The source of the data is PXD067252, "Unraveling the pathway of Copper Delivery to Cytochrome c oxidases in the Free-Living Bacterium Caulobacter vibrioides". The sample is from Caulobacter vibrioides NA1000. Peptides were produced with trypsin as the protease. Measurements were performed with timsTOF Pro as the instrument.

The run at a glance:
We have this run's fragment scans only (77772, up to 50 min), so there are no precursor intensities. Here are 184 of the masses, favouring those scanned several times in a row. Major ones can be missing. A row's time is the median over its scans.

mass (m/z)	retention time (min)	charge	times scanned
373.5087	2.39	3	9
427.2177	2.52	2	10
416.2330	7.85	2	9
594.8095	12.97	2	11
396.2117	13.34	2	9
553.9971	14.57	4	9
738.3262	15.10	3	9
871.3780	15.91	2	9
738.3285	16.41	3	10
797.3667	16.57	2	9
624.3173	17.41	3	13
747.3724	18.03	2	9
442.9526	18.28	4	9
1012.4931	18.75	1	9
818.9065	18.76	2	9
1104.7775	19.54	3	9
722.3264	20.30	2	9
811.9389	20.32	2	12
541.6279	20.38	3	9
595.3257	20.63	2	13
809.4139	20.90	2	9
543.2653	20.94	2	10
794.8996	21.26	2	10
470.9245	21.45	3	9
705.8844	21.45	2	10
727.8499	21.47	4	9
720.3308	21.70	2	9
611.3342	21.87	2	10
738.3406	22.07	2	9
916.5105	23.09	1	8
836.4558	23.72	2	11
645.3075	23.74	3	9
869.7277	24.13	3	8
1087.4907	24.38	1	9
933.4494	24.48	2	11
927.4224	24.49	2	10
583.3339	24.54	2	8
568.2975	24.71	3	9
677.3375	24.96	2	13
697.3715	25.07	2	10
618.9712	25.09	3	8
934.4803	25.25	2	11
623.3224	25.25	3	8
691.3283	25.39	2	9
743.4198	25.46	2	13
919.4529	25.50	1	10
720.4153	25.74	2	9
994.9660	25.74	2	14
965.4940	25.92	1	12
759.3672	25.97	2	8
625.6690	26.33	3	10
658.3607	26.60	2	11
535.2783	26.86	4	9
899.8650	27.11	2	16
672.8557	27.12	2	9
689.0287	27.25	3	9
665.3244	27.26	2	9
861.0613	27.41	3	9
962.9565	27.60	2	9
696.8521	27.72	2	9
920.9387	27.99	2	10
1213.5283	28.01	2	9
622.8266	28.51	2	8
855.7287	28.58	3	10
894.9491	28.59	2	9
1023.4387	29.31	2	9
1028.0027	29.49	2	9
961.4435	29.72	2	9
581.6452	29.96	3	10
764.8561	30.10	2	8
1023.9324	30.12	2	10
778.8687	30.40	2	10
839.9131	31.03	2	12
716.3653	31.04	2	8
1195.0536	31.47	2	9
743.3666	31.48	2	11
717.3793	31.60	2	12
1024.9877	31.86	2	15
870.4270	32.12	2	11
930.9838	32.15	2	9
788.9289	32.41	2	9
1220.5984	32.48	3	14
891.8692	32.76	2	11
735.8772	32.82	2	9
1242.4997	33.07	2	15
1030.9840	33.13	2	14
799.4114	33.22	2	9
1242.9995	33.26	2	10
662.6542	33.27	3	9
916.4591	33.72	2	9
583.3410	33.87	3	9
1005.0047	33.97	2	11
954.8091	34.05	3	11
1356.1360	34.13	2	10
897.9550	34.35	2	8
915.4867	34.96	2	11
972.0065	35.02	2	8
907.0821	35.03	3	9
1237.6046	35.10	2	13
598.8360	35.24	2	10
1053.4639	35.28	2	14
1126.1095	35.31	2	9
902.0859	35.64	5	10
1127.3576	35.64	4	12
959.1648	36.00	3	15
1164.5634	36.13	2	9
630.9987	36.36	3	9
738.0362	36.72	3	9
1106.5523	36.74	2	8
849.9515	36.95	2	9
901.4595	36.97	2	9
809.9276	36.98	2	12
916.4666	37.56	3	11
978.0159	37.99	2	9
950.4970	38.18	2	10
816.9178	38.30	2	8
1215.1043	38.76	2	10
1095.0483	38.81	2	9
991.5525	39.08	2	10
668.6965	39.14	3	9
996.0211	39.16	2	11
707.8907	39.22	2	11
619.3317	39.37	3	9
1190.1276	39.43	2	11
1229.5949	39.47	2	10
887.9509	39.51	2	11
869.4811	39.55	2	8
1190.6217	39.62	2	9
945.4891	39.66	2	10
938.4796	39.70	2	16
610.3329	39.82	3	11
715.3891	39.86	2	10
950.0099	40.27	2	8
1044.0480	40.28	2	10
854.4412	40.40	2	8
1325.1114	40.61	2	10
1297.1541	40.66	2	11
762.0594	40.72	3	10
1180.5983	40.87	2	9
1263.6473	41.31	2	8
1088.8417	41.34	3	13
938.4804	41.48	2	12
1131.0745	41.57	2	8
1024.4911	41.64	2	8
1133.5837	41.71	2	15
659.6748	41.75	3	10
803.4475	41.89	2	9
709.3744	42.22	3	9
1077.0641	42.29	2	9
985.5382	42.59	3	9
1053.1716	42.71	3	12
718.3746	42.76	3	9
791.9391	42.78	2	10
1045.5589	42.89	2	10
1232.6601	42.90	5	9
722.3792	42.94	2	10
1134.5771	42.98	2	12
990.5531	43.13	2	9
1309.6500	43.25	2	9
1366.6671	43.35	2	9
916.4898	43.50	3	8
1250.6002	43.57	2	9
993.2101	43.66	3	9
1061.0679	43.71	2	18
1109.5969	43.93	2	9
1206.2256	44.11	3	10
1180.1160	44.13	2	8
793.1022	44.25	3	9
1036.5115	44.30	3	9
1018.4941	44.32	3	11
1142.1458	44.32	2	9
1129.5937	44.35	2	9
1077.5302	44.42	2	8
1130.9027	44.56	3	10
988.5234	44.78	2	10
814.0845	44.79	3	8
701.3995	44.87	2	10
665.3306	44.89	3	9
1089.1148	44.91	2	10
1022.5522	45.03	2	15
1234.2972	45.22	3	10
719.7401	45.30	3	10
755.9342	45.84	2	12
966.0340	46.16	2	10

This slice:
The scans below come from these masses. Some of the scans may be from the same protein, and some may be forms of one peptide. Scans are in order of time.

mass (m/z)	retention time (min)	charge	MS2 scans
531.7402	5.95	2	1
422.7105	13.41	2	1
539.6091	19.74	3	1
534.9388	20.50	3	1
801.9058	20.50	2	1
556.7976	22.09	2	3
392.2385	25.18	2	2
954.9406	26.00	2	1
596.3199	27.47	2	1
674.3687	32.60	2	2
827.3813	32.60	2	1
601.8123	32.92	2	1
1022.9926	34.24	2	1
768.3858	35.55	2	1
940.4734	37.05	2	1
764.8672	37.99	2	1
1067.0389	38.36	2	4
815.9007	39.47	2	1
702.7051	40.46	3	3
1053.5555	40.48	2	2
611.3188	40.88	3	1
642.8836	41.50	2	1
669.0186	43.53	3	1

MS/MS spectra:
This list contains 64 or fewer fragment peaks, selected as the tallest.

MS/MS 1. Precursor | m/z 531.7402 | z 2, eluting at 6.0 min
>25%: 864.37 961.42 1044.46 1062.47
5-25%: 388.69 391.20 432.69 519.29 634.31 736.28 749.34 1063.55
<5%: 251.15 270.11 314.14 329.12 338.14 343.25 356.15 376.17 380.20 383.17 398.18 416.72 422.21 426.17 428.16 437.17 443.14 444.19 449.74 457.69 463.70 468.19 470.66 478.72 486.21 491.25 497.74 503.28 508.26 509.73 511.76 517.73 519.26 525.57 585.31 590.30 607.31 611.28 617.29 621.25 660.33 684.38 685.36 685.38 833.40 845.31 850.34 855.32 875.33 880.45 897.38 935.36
ID: TPDDDTRDK, probability 99%
Source protein: Bifunctional protein PutA (putA, A0A0H3C5Q1)
Peak identities: 432.69 (y7^2+); 443.14 (int(PDDD)); 519.29 (y4); 617.29 (y5-NH3); 634.31 (y5); 749.34 (y6); 864.37 (y7); 961.42 (y8); 1062.47 (precursor)

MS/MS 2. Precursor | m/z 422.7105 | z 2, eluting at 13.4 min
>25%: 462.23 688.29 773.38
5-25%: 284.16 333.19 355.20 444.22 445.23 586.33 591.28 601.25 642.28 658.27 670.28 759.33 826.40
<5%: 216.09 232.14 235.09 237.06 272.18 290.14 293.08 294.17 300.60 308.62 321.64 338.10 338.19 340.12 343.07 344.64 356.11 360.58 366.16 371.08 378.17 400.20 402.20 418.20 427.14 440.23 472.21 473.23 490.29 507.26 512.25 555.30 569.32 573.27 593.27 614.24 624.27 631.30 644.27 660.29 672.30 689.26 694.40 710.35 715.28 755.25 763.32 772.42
ID: ALS(-h2o)EETGR, probability 80%; alternatively ALSE(-h2o)ETGR, probability 5%
Source protein: Bifunctional protein PutA (putA, A0A0H3C5Q1)
Peak identities, taking the likeliest candidate: 232.14 (y2); 321.64 (y6-H2O^2+); 333.19 (y3); 444.22 (y4-H2O); 462.23 (y4); 573.27 (y5-H2O); 591.28 (y5); 642.28 (y6-H2O); 660.29 (y6); 773.38 (y7)

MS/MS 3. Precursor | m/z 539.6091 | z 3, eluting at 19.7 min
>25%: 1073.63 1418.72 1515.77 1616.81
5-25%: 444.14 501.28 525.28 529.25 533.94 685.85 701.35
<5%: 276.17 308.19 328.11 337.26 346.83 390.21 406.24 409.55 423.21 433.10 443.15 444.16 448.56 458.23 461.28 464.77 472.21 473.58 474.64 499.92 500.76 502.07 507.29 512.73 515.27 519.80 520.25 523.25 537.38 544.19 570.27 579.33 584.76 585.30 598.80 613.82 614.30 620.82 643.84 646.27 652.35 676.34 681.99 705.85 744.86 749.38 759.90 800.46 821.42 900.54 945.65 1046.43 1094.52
Compared with scan 1, the neutral mass is about 554.34 Da heavier. Moved by the same mass: that scan's y4 to 1073.63 (y9 here), y7 to 1418.72 (y12 here), y8 to 1515.77 (y13 here).
ID: TPDDDTRDKLIAEK, probability 85%
Source protein: Bifunctional protein PutA (putA, A0A0H3C5Q1)
Peak identities: 443.15 (int(PDDD)); 473.58 (y12^3+); 501.28 (int(TRDK)); 533.94 (precursor-NH3^3+); 544.19 (b5); 570.27 (b10-H2O^2+); 643.84 (y11-NH3^2+); 652.35 (y11^2+); 701.35 (y12-NH3^2+); 749.38 (y13-H2O^2+); 1073.63 (y9); 1418.72 (y12); 1515.77 (y13); 1616.81 (precursor)

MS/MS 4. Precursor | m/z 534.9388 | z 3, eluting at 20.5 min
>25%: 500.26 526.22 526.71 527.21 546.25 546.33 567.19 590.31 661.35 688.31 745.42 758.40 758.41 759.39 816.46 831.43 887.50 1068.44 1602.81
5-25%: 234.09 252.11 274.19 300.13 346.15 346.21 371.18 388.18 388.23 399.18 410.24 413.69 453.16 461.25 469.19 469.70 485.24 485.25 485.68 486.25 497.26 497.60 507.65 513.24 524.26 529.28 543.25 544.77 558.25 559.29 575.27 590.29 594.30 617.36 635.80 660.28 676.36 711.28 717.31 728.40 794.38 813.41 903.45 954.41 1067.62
ID: GGHFFGGGKPAGAESVK, probability 99%
Source protein: Alpha2 macroglobulin domain-containing extracellular protein (CCNA_03686, A0A0H3CDR9)
Peak identities: 234.09 (b3-H2O); 252.11 (b3); 371.18 (a4); 399.18 (b4); 529.28 (y12^2+); 546.25 (b5); 590.31 (y6); 594.30 (y13-NH3^2+); 635.80 (b14^2+); 660.28 (b7); 661.35 (y7); 717.31 (b8); 758.40 (y8); 1602.81 (precursor)

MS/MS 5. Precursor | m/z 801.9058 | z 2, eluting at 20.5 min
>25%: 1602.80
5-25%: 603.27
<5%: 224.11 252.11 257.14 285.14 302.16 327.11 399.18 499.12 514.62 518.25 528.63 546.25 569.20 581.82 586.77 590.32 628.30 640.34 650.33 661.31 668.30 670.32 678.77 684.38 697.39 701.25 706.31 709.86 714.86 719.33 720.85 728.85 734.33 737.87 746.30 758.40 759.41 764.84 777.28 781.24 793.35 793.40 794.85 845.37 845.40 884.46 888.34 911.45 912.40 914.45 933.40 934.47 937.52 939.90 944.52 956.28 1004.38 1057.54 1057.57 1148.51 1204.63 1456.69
The same neutral mass as scan 4, at another charge and at about the same time. Recurring here: that scan's b3, b4, b5, y6 and y8.
ID: GGHFFGGGKPAGAESVK, probability 90%
Source protein: Alpha2 macroglobulin domain-containing extracellular protein (CCNA_03686, A0A0H3CDR9)
Peak identities: 224.11 (a3); 252.11 (b3); 399.18 (b4); 518.25 (a5); 546.25 (b5); 590.32 (y6); 603.27 (b6); 670.32 (b15-H2O^2+); 728.85 (b16^2+); 758.40 (y8); 793.40 (precursor-NH3^2+); 845.40 (b9); 1057.57 (y12); 1204.63 (y13); 1456.69 (b16); 1602.80 (precursor)

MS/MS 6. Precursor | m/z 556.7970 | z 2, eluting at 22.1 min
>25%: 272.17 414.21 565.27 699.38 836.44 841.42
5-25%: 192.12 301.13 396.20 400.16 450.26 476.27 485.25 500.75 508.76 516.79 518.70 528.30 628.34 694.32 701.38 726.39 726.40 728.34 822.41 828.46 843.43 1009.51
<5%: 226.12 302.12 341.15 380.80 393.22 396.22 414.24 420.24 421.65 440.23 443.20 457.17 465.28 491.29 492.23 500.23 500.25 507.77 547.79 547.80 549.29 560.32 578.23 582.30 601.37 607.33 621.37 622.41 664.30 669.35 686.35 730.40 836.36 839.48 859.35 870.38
ID: LYHAAGLDPR, probability 99%
Source protein: Bifunctional protein PutA (putA, A0A0H3C5Q1)
Peak identities: 272.17 (y2); 396.20 (b3-H2O); 414.21 (b3); 443.20 (int(YHAA)); 485.25 (b4); 500.25 (y9^2+); 547.79 (precursor-H2O^2+); 628.34 (y6); 699.38 (y7); 726.39 (b7); 836.44 (y8); 841.42 (b8)

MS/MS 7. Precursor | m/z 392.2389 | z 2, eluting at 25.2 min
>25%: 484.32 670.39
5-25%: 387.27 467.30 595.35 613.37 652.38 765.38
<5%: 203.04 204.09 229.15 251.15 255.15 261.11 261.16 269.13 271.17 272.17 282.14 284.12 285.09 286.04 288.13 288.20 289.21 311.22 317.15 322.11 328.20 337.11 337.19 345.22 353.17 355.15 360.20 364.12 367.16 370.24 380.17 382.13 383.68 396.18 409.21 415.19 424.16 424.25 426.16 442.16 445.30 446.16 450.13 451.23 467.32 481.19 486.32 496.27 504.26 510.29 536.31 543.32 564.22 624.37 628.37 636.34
ID: LGEPVIR, probability 80%; alternatively LGEPVLR, probability 20%
Source protein: Bifunctional protein PutA (putA, A0A0H3C5Q1)
Peak identities, taking the likeliest candidate: 271.17 (y2-NH3); 282.14 (b3-H2O); 284.12 (int(GEP)); 288.20 (y2); 370.24 (y3-NH3); 387.27 (y3); 467.30 (y4-NH3); 484.32 (y4); 496.27 (b5); 595.35 (y5-H2O); 613.37 (y5); 652.38 (y6-H2O); 670.39 (y6)

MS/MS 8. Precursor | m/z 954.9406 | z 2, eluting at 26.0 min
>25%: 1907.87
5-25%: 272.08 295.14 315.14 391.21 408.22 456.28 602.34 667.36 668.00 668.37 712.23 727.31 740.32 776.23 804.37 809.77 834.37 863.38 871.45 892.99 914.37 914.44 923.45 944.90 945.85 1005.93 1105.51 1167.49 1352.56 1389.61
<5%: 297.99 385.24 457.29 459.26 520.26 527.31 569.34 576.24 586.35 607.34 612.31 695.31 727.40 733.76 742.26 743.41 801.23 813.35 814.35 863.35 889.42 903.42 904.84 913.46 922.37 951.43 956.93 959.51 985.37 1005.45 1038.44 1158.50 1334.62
ID: LAVTATGQESM(ox)PMGAGDTR, probability 90%
Source protein: Alpha2 macroglobulin domain-containing extracellular protein (CCNA_03686, A0A0H3CDR9)
Peak identities: 385.24 (b4); 456.28 (b5); 727.31 (y14^2+); 804.37 (y8); 813.35 (y16^2+); 871.45 (b9); 1038.44 (y10); 1105.51 (b11); 1167.49 (y11); 1352.56 (y13); 1389.61 (y14-CH4SO)

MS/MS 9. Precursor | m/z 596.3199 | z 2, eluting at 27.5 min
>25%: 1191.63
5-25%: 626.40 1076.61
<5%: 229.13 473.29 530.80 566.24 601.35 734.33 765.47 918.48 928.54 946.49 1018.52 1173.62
ID: DMYRPAIVAR, probability 99%
Source protein: Alpha2 macroglobulin domain-containing extracellular protein (CCNA_03686, A0A0H3CDR9)
Peak identities: 229.13 (y2-NH3); 473.29 (y8^2+); 566.24 (b4); 626.40 (y6); 734.33 (b6); 765.47 (y7-NH3); 918.48 (a8); 928.54 (y8-NH3); 946.49 (b8); 1076.61 (y9); 1191.63 (precursor)

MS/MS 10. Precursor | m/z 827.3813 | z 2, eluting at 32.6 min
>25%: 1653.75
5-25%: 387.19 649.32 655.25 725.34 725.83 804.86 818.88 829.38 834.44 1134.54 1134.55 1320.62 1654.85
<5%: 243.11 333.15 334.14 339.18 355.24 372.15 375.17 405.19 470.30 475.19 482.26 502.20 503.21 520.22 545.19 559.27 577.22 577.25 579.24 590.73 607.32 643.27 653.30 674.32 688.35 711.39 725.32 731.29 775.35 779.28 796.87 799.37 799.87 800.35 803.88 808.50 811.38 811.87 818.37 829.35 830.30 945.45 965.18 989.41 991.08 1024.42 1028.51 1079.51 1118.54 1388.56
ID: GFEWGDQGKPFEEK, probability 99%
Source protein: Alpha2 macroglobulin domain-containing extracellular protein (CCNA_03686, A0A0H3CDR9)
Peak identities: 334.14 (b3); 387.19 (y3-H2O); 405.19 (y3); 503.21 (int(PFEE)); 520.22 (b4); 559.27 (y10-NH3^2+); 577.25 (b5); 649.32 (y5); 725.34 (y12^2+); 818.37 (precursor-H2O^2+); 818.88 (precursor-NH3^2+); 834.44 (y7); 945.45 (y8-NH3); 1134.54 (y10); 1320.62 (y11); 1653.75 (precursor)

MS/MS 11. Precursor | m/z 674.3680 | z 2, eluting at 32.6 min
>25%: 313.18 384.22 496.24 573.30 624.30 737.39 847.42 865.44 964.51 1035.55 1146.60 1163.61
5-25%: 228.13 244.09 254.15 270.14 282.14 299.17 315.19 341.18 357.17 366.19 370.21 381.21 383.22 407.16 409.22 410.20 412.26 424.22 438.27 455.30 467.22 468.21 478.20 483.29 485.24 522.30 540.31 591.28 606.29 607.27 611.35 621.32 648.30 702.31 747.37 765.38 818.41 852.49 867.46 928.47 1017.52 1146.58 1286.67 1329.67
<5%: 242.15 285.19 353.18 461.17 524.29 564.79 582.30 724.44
ID: AIQAVQLQDYAK, probability 99%
Source protein: Protein FlbA (flbA, P21296)
Peak identities: 228.13 (int(VQ)); 242.15 (int(IQ)); 244.09 (int(QD)); 285.19 (a3); 299.17 (int(QAV)); 313.18 (b3); 357.17 (int(LQD)); 370.21 (int(QLQ)); 381.21 (y3); 384.22 (b4); 407.16 (int(QDY)); 412.26 (int(IQAV)); 424.22 (y7-H2O^2+); 455.30 (a5); 483.29 (b5); 485.24 (int(QLQD)); 496.24 (y4); 573.30 (y10-H2O^2+); 582.30 (y10^2+); 606.29 (y5-H2O); 607.27 (y5-NH3); 611.35 (b6); 624.30 (y5); 724.44 (b7); 737.39 (y6); 847.42 (y7-H2O); 852.49 (b8); 865.44 (y7); 964.51 (y8); 1017.52 (y9-H2O); 1035.55 (y9); 1146.58 (y10-NH3); 1163.61 (y10)

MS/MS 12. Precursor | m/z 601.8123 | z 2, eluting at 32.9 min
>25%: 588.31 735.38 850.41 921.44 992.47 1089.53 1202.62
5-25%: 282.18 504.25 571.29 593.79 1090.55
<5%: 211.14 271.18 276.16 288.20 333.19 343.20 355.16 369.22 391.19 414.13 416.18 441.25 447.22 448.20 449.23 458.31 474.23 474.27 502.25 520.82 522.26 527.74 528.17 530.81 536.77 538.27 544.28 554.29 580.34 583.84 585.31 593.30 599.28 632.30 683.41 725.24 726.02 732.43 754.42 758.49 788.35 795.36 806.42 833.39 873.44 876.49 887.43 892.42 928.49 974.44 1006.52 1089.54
ID: LPAADFNGELR, probability 99%
Source protein: Alpha2 macroglobulin domain-containing extracellular protein (CCNA_03686, A0A0H3CDR9)
Peak identities: 211.14 (b2); 282.18 (b3); 288.20 (y2); 355.16 (int(PAAD)); 474.27 (y4); 536.77 (y10-NH3^2+); 571.29 (y5-NH3); 588.31 (y5); 593.30 (precursor-NH3^2+); 735.38 (y6); 833.39 (y7-NH3); 850.41 (y7); 921.44 (y8); 992.47 (y9); 1089.53 (y10); 1202.62 (precursor)

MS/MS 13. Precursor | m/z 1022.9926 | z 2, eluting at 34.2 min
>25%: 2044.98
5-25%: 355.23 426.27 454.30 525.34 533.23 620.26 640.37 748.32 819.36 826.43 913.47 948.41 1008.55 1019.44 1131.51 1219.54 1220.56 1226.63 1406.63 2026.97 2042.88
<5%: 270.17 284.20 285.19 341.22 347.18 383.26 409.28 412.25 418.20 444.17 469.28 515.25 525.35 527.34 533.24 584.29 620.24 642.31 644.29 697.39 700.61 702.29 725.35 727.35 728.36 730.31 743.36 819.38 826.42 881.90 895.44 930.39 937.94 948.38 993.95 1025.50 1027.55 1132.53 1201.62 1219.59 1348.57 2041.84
ID: VALVAADGESLAEAQSDADGR, probability 99%
Source protein: Alpha2 macroglobulin domain-containing extracellular protein (CCNA_03686, A0A0H3CDR9)
Peak identities: 284.20 (b3); 355.23 (int(ALVA)); 383.26 (b4); 418.20 (y4); 454.30 (b5); 525.34 (b6); 533.23 (y5); 620.26 (y6); 640.37 (b7); 697.39 (b8); 730.31 (y7-H2O); 748.32 (y7); 819.36 (y8); 826.43 (b9); 895.44 (b10-H2O); 913.47 (b10); 930.39 (y9-H2O); 937.94 (y19^2+); 948.41 (y9); 1008.55 (b11-H2O); 1019.44 (y10); 1132.53 (y11); 1219.54 (y12); 1226.63 (b13); 2044.98 (precursor)

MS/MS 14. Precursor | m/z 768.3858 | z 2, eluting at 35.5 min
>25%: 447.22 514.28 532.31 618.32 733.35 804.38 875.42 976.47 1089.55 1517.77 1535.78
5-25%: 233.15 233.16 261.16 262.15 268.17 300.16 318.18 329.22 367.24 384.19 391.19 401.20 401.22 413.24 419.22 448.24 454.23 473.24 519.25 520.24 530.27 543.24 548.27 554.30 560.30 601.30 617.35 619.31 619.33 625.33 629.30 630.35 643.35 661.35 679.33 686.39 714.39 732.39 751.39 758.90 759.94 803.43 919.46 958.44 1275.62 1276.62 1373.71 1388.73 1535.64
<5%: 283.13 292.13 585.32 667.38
ID: FLGELTAADVQESR, probability 99%
Source protein: Alpha2 macroglobulin domain-containing extracellular protein (CCNA_03686, A0A0H3CDR9)
Peak identities: 233.16 (a2); 261.16 (b2); 262.15 (y2); 300.16 (int(LGE)); 318.18 (b3); 391.19 (y3); 401.20 (int(GELT)); 413.24 (int(LGEL)); 447.22 (b4); 519.25 (y4); 532.31 (a5); 560.30 (b5); 601.30 (y5-NH3); 618.32 (y5); 629.30 (y12-H2O^2+); 643.35 (b6-H2O); 661.35 (b6); 714.39 (b7-H2O); 732.39 (b7); 733.35 (y6); 803.43 (b8); 804.38 (y7); 875.42 (y8); 958.44 (y9-H2O); 976.47 (y9); 1089.55 (y10); 1275.62 (y12); 1276.62 (y12 isotope); 1535.78 (precursor)

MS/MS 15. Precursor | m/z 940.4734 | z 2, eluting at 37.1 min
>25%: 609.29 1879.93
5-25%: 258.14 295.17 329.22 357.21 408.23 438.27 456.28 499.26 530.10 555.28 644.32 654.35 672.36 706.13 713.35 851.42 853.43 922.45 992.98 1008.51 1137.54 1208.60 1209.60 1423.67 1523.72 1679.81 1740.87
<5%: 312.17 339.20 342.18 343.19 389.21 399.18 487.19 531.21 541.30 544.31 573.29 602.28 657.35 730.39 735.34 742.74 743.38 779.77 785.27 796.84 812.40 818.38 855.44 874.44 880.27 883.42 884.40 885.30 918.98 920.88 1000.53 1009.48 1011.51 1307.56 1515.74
ID: TVGVVSEAQSAQ(deam)IDEAFK, probability 95%
Source protein: Bifunctional protein PutA (putA, A0A0H3C5Q1)
Peak identities: 258.14 (b3); 329.22 (a4); 339.20 (b4-H2O); 343.19 (int(GVVS)); 357.21 (b4); 438.27 (b5-H2O); 456.28 (b5); 609.29 (y5); 654.35 (b7-H2O); 672.36 (b7); 743.38 (b8); 851.42 (y7); 922.45 (y8); 1009.48 (y9); 1011.51 (b11-H2O); 1137.54 (y10); 1523.72 (y14); 1679.81 (y16); 1879.93 (precursor)

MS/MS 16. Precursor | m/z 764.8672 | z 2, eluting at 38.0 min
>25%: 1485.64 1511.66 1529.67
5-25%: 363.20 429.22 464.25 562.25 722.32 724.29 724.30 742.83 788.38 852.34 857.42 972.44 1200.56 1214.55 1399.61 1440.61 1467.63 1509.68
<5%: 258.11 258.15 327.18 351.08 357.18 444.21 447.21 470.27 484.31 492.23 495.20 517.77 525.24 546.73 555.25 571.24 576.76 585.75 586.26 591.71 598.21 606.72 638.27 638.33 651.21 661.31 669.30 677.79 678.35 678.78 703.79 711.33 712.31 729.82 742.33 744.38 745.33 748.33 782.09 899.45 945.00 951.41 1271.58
ID: SVAADIDGYLYADR, probability 90%
Source protein: Alpha2 macroglobulin domain-containing extracellular protein (CCNA_03686, A0A0H3CDR9)
Peak identities: 258.15 (b3); 429.22 (y7^2+); 444.21 (b5); 711.33 (b8-H2O); 857.42 (y7); 972.44 (y8); 1200.56 (y10); 1271.58 (y11)

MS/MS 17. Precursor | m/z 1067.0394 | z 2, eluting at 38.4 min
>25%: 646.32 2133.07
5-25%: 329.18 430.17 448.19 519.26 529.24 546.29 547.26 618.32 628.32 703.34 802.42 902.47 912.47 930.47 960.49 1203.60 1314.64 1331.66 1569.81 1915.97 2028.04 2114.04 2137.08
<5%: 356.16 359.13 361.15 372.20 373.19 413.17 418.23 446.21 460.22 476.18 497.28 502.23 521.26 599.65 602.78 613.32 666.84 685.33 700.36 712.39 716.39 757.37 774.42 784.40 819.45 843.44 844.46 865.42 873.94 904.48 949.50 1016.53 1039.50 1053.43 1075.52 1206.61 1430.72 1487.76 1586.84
ID: SMTGAVVGVQPFGGEGLSGTGPK, probability 90%
Source protein: Bifunctional protein PutA (putA, A0A0H3C5Q1)
Peak identities: 329.18 (int(TGAV)); 361.15 (int(MTGA)); 373.19 (int(QPF)); 430.17 (b5-H2O); 448.19 (b5); 519.26 (a6); 529.24 (b6-H2O); 546.29 (y6); 547.26 (b6); 618.32 (a7); 628.32 (b7-H2O); 646.32 (b7); 685.33 (b8-H2O); 703.34 (b8); 716.39 (y8); 774.42 (a9); 784.40 (b9-H2O); 802.42 (b9); 843.44 (y18^2+); 902.47 (y10); 912.47 (b10-H2O); 930.47 (b10); 1203.60 (y13); 1314.64 (y14-NH3); 1331.66 (y14); 1430.72 (y15); 1487.76 (y16); 1569.81 (y17-NH3); 1586.84 (y17); 2028.04 (y22-H2O); 2133.07 (precursor)

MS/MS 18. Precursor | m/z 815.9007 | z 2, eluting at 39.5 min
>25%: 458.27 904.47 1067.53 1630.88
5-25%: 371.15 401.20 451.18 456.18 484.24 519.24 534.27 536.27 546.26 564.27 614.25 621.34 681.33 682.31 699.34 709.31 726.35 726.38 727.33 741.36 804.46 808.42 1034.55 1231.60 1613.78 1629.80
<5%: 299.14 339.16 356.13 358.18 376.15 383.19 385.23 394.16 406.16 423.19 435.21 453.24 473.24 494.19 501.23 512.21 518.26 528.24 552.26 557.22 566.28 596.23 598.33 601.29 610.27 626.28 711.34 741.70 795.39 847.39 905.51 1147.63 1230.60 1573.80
ID: LGTEYYPWYPSVR, probability 90%
Source protein: Protein FlbA (flbA, P21296)
Peak identities: 376.15 (int(TEY-H2O)); 383.19 (b4-H2O); 394.16 (int(TEY)); 401.20 (b4); 451.18 (int(GTEY)); 456.18 (int(EYY)); 458.27 (y4); 534.27 (y8^2+); 546.26 (b5-H2O); 557.22 (int(TEYY)); 564.27 (b5); 610.27 (int(YYPW)); 621.34 (y5); 699.34 (a6); 709.31 (b6-H2O); 727.33 (b6); 904.47 (y7); 1067.53 (y8); 1230.60 (y9)

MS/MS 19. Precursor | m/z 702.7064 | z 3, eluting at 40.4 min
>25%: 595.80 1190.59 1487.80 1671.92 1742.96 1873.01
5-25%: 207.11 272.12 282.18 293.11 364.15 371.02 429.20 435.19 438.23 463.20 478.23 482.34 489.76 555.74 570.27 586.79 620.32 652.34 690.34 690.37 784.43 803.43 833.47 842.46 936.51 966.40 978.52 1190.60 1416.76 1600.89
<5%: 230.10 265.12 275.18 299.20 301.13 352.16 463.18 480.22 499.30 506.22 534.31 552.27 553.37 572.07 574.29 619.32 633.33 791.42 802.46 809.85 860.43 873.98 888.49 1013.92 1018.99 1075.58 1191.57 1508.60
ID: AYEAALALLPDHGPVAGDLGR, probability 99%
Source protein: Protein FlbA (flbA, P21296)
Peak identities: 207.11 (a2); 364.15 (b3); 435.19 (b4); 478.23 (a5); 489.76 (y10^2+); 506.22 (b5); 586.79 (y12-H2O^2+); 595.80 (y12^2+); 619.32 (b6); 633.33 (b12^2+); 652.34 (y13^2+); 690.34 (b7); 784.43 (y8); 803.43 (b8); 936.51 (y19^2+); 978.52 (y10); 1190.59 (y12); 1416.76 (y14); 1487.80 (y15); 1600.89 (y16); 1671.92 (y17); 1742.96 (y18)

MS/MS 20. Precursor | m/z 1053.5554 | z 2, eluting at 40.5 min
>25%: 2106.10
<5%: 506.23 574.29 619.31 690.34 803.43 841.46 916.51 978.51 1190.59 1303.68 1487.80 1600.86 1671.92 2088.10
Same neutral mass as scan 19, in a different charge state and at about the same time. Shared peaks include scan 19's b6, b7, b8, y10, y12, y15, y16 and y17.
ID: AYEAALALLPDHGPVAGDLGR, probability 90%
Source protein: Protein FlbA (flbA, P21296)
Peak identities: 506.23 (b5); 619.31 (b6); 690.34 (b7); 803.43 (b8); 841.46 (y9); 916.51 (b9); 978.51 (y10); 1190.59 (y12); 1303.68 (y13); 1487.80 (y15); 1600.86 (y16); 1671.92 (y17); 2106.10 (precursor)

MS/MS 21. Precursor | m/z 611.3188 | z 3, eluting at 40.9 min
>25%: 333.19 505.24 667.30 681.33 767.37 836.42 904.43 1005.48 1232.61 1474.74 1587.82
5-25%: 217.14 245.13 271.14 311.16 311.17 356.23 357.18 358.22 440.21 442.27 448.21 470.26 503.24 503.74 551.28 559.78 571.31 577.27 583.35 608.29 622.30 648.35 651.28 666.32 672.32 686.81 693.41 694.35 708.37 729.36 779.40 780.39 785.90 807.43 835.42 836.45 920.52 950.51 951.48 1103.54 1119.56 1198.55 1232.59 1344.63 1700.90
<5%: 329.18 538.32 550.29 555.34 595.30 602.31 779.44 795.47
ID: none found

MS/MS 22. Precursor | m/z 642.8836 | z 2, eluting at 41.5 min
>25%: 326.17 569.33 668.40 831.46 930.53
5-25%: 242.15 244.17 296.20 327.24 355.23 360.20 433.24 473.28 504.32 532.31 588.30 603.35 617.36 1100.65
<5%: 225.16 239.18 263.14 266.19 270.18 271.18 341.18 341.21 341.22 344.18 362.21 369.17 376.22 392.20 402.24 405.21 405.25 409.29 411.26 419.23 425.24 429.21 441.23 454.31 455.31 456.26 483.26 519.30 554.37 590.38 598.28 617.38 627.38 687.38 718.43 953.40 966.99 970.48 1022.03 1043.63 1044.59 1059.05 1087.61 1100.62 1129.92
ID: ALGLVYVPIDPK, probability 99%
Source protein: Alpha2 macroglobulin domain-containing extracellular protein (CCNA_03686, A0A0H3CDR9)
Peak identities: 242.15 (b3); 244.17 (y2); 263.14 (int(VY)); 270.18 (int(GLV)); 326.17 (int(PID)); 327.24 (a4); 341.18 (y3-H2O); 355.23 (b4); 360.20 (int(YVP)); 362.21 (int(VYV)); 376.22 (int(LVY)); 425.24 (int(VPID)); 433.24 (int(GLVY)); 454.31 (b5); 569.33 (y5); 617.36 (b6); 668.40 (y6); 831.46 (y7); 930.53 (y8); 1043.63 (y9); 1100.62 (y10)

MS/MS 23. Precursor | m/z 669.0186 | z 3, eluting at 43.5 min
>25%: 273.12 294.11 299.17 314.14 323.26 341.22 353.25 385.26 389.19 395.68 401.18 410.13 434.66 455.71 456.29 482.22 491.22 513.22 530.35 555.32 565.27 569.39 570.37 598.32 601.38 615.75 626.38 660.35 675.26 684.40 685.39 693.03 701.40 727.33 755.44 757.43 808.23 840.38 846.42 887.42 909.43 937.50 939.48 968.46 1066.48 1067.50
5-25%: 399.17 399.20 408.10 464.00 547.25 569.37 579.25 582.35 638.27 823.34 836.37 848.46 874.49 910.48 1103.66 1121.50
ID: YQFSQANAGVALADIALPR, probability 90%
Source protein: Alpha2 macroglobulin domain-containing extracellular protein (CCNA_03686, A0A0H3CDR9)
Peak identities: 385.26 (y3); 456.29 (y4); 569.37 (y5); 684.40 (y6); 755.44 (y7); 848.46 (y17-H2O^2+); 1066.48 (b10)

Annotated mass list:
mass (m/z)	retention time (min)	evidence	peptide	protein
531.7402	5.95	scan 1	TPDDDTRDK	putA
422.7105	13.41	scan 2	ALS(-h2o)EETGR (site uncertain)	putA
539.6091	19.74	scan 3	TPDDDTRDKLIAEK	putA
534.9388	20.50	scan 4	GGHFFGGGKPAGAESVK	Alpha2 macroglobulin domain-containing extracellular protein (A0A0H3CDR9)
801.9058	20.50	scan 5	GGHFFGGGKPAGAESVK	Alpha2 macroglobulin domain-containing extracellular protein (A0A0H3CDR9)
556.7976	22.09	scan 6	LYHAAGLDPR	putA
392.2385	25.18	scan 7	LGEPVIR (I or L uncertain)	putA
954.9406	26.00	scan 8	LAVTATGQESM(ox)PMGAGDTR	Alpha2 macroglobulin domain-containing extracellular protein (A0A0H3CDR9)
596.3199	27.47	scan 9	DMYRPAIVAR	Alpha2 macroglobulin domain-containing extracellular protein (A0A0H3CDR9)
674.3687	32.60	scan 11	AIQAVQLQDYAK	flbA
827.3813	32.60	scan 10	GFEWGDQGKPFEEK	Alpha2 macroglobulin domain-containing extracellular protein (A0A0H3CDR9)
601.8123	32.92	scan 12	LPAADFNGELR	Alpha2 macroglobulin domain-containing extracellular protein (A0A0H3CDR9)
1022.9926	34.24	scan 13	VALVAADGESLAEAQSDADGR	Alpha2 macroglobulin domain-containing extracellular protein (A0A0H3CDR9)
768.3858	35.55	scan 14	FLGELTAADVQESR	Alpha2 macroglobulin domain-containing extracellular protein (A0A0H3CDR9)
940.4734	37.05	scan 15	TVGVVSEAQSAQ(deam)IDEAFK	putA
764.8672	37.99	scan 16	SVAADIDGYLYADR	Alpha2 macroglobulin domain-containing extracellular protein (A0A0H3CDR9)
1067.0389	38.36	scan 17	SMTGAVVGVQPFGGEGLSGTGPK	putA
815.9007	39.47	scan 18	LGTEYYPWYPSVR	flbA
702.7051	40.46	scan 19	AYEAALALLPDHGPVAGDLGR	flbA
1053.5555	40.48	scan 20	AYEAALALLPDHGPVAGDLGR	flbA
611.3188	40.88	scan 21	unknown	-
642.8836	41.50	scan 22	ALGLVYVPIDPK	Alpha2 macroglobulin domain-containing extracellular protein (A0A0H3CDR9)
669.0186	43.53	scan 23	YQFSQANAGVALADIALPR	Alpha2 macroglobulin domain-containing extracellular protein (A0A0H3CDR9)

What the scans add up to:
- Scans 1, 2, 3, 6, 7, 15 and 17: 7 peptides of Bifunctional protein PutA (putA, A0A0H3C5Q1). These scans cover residues 84-97, 150-156, 327-334, 568-585, 726-735 and 975-997 of its 1029 residues.
- Scans 4, 5, 8, 9, 10, 12, 13, 14, 16, 22 and 23: 10 peptides of Alpha2 macroglobulin domain-containing extracellular protein (CCNA_03686, A0A0H3CDR9). These scans cover residues 64-80, 368-388, 445-458, 501-519, 554-572, 609-622, 890-901, 1029-1039, 1613-1626 and 1665-1674 of its 1686 residues.
- Scans 11, 18, 19 and 20: 3 peptides of Protein FlbA (flbA, P21296). These scans cover residues 64-75, 113-133 and 557-569 of its 596 residues.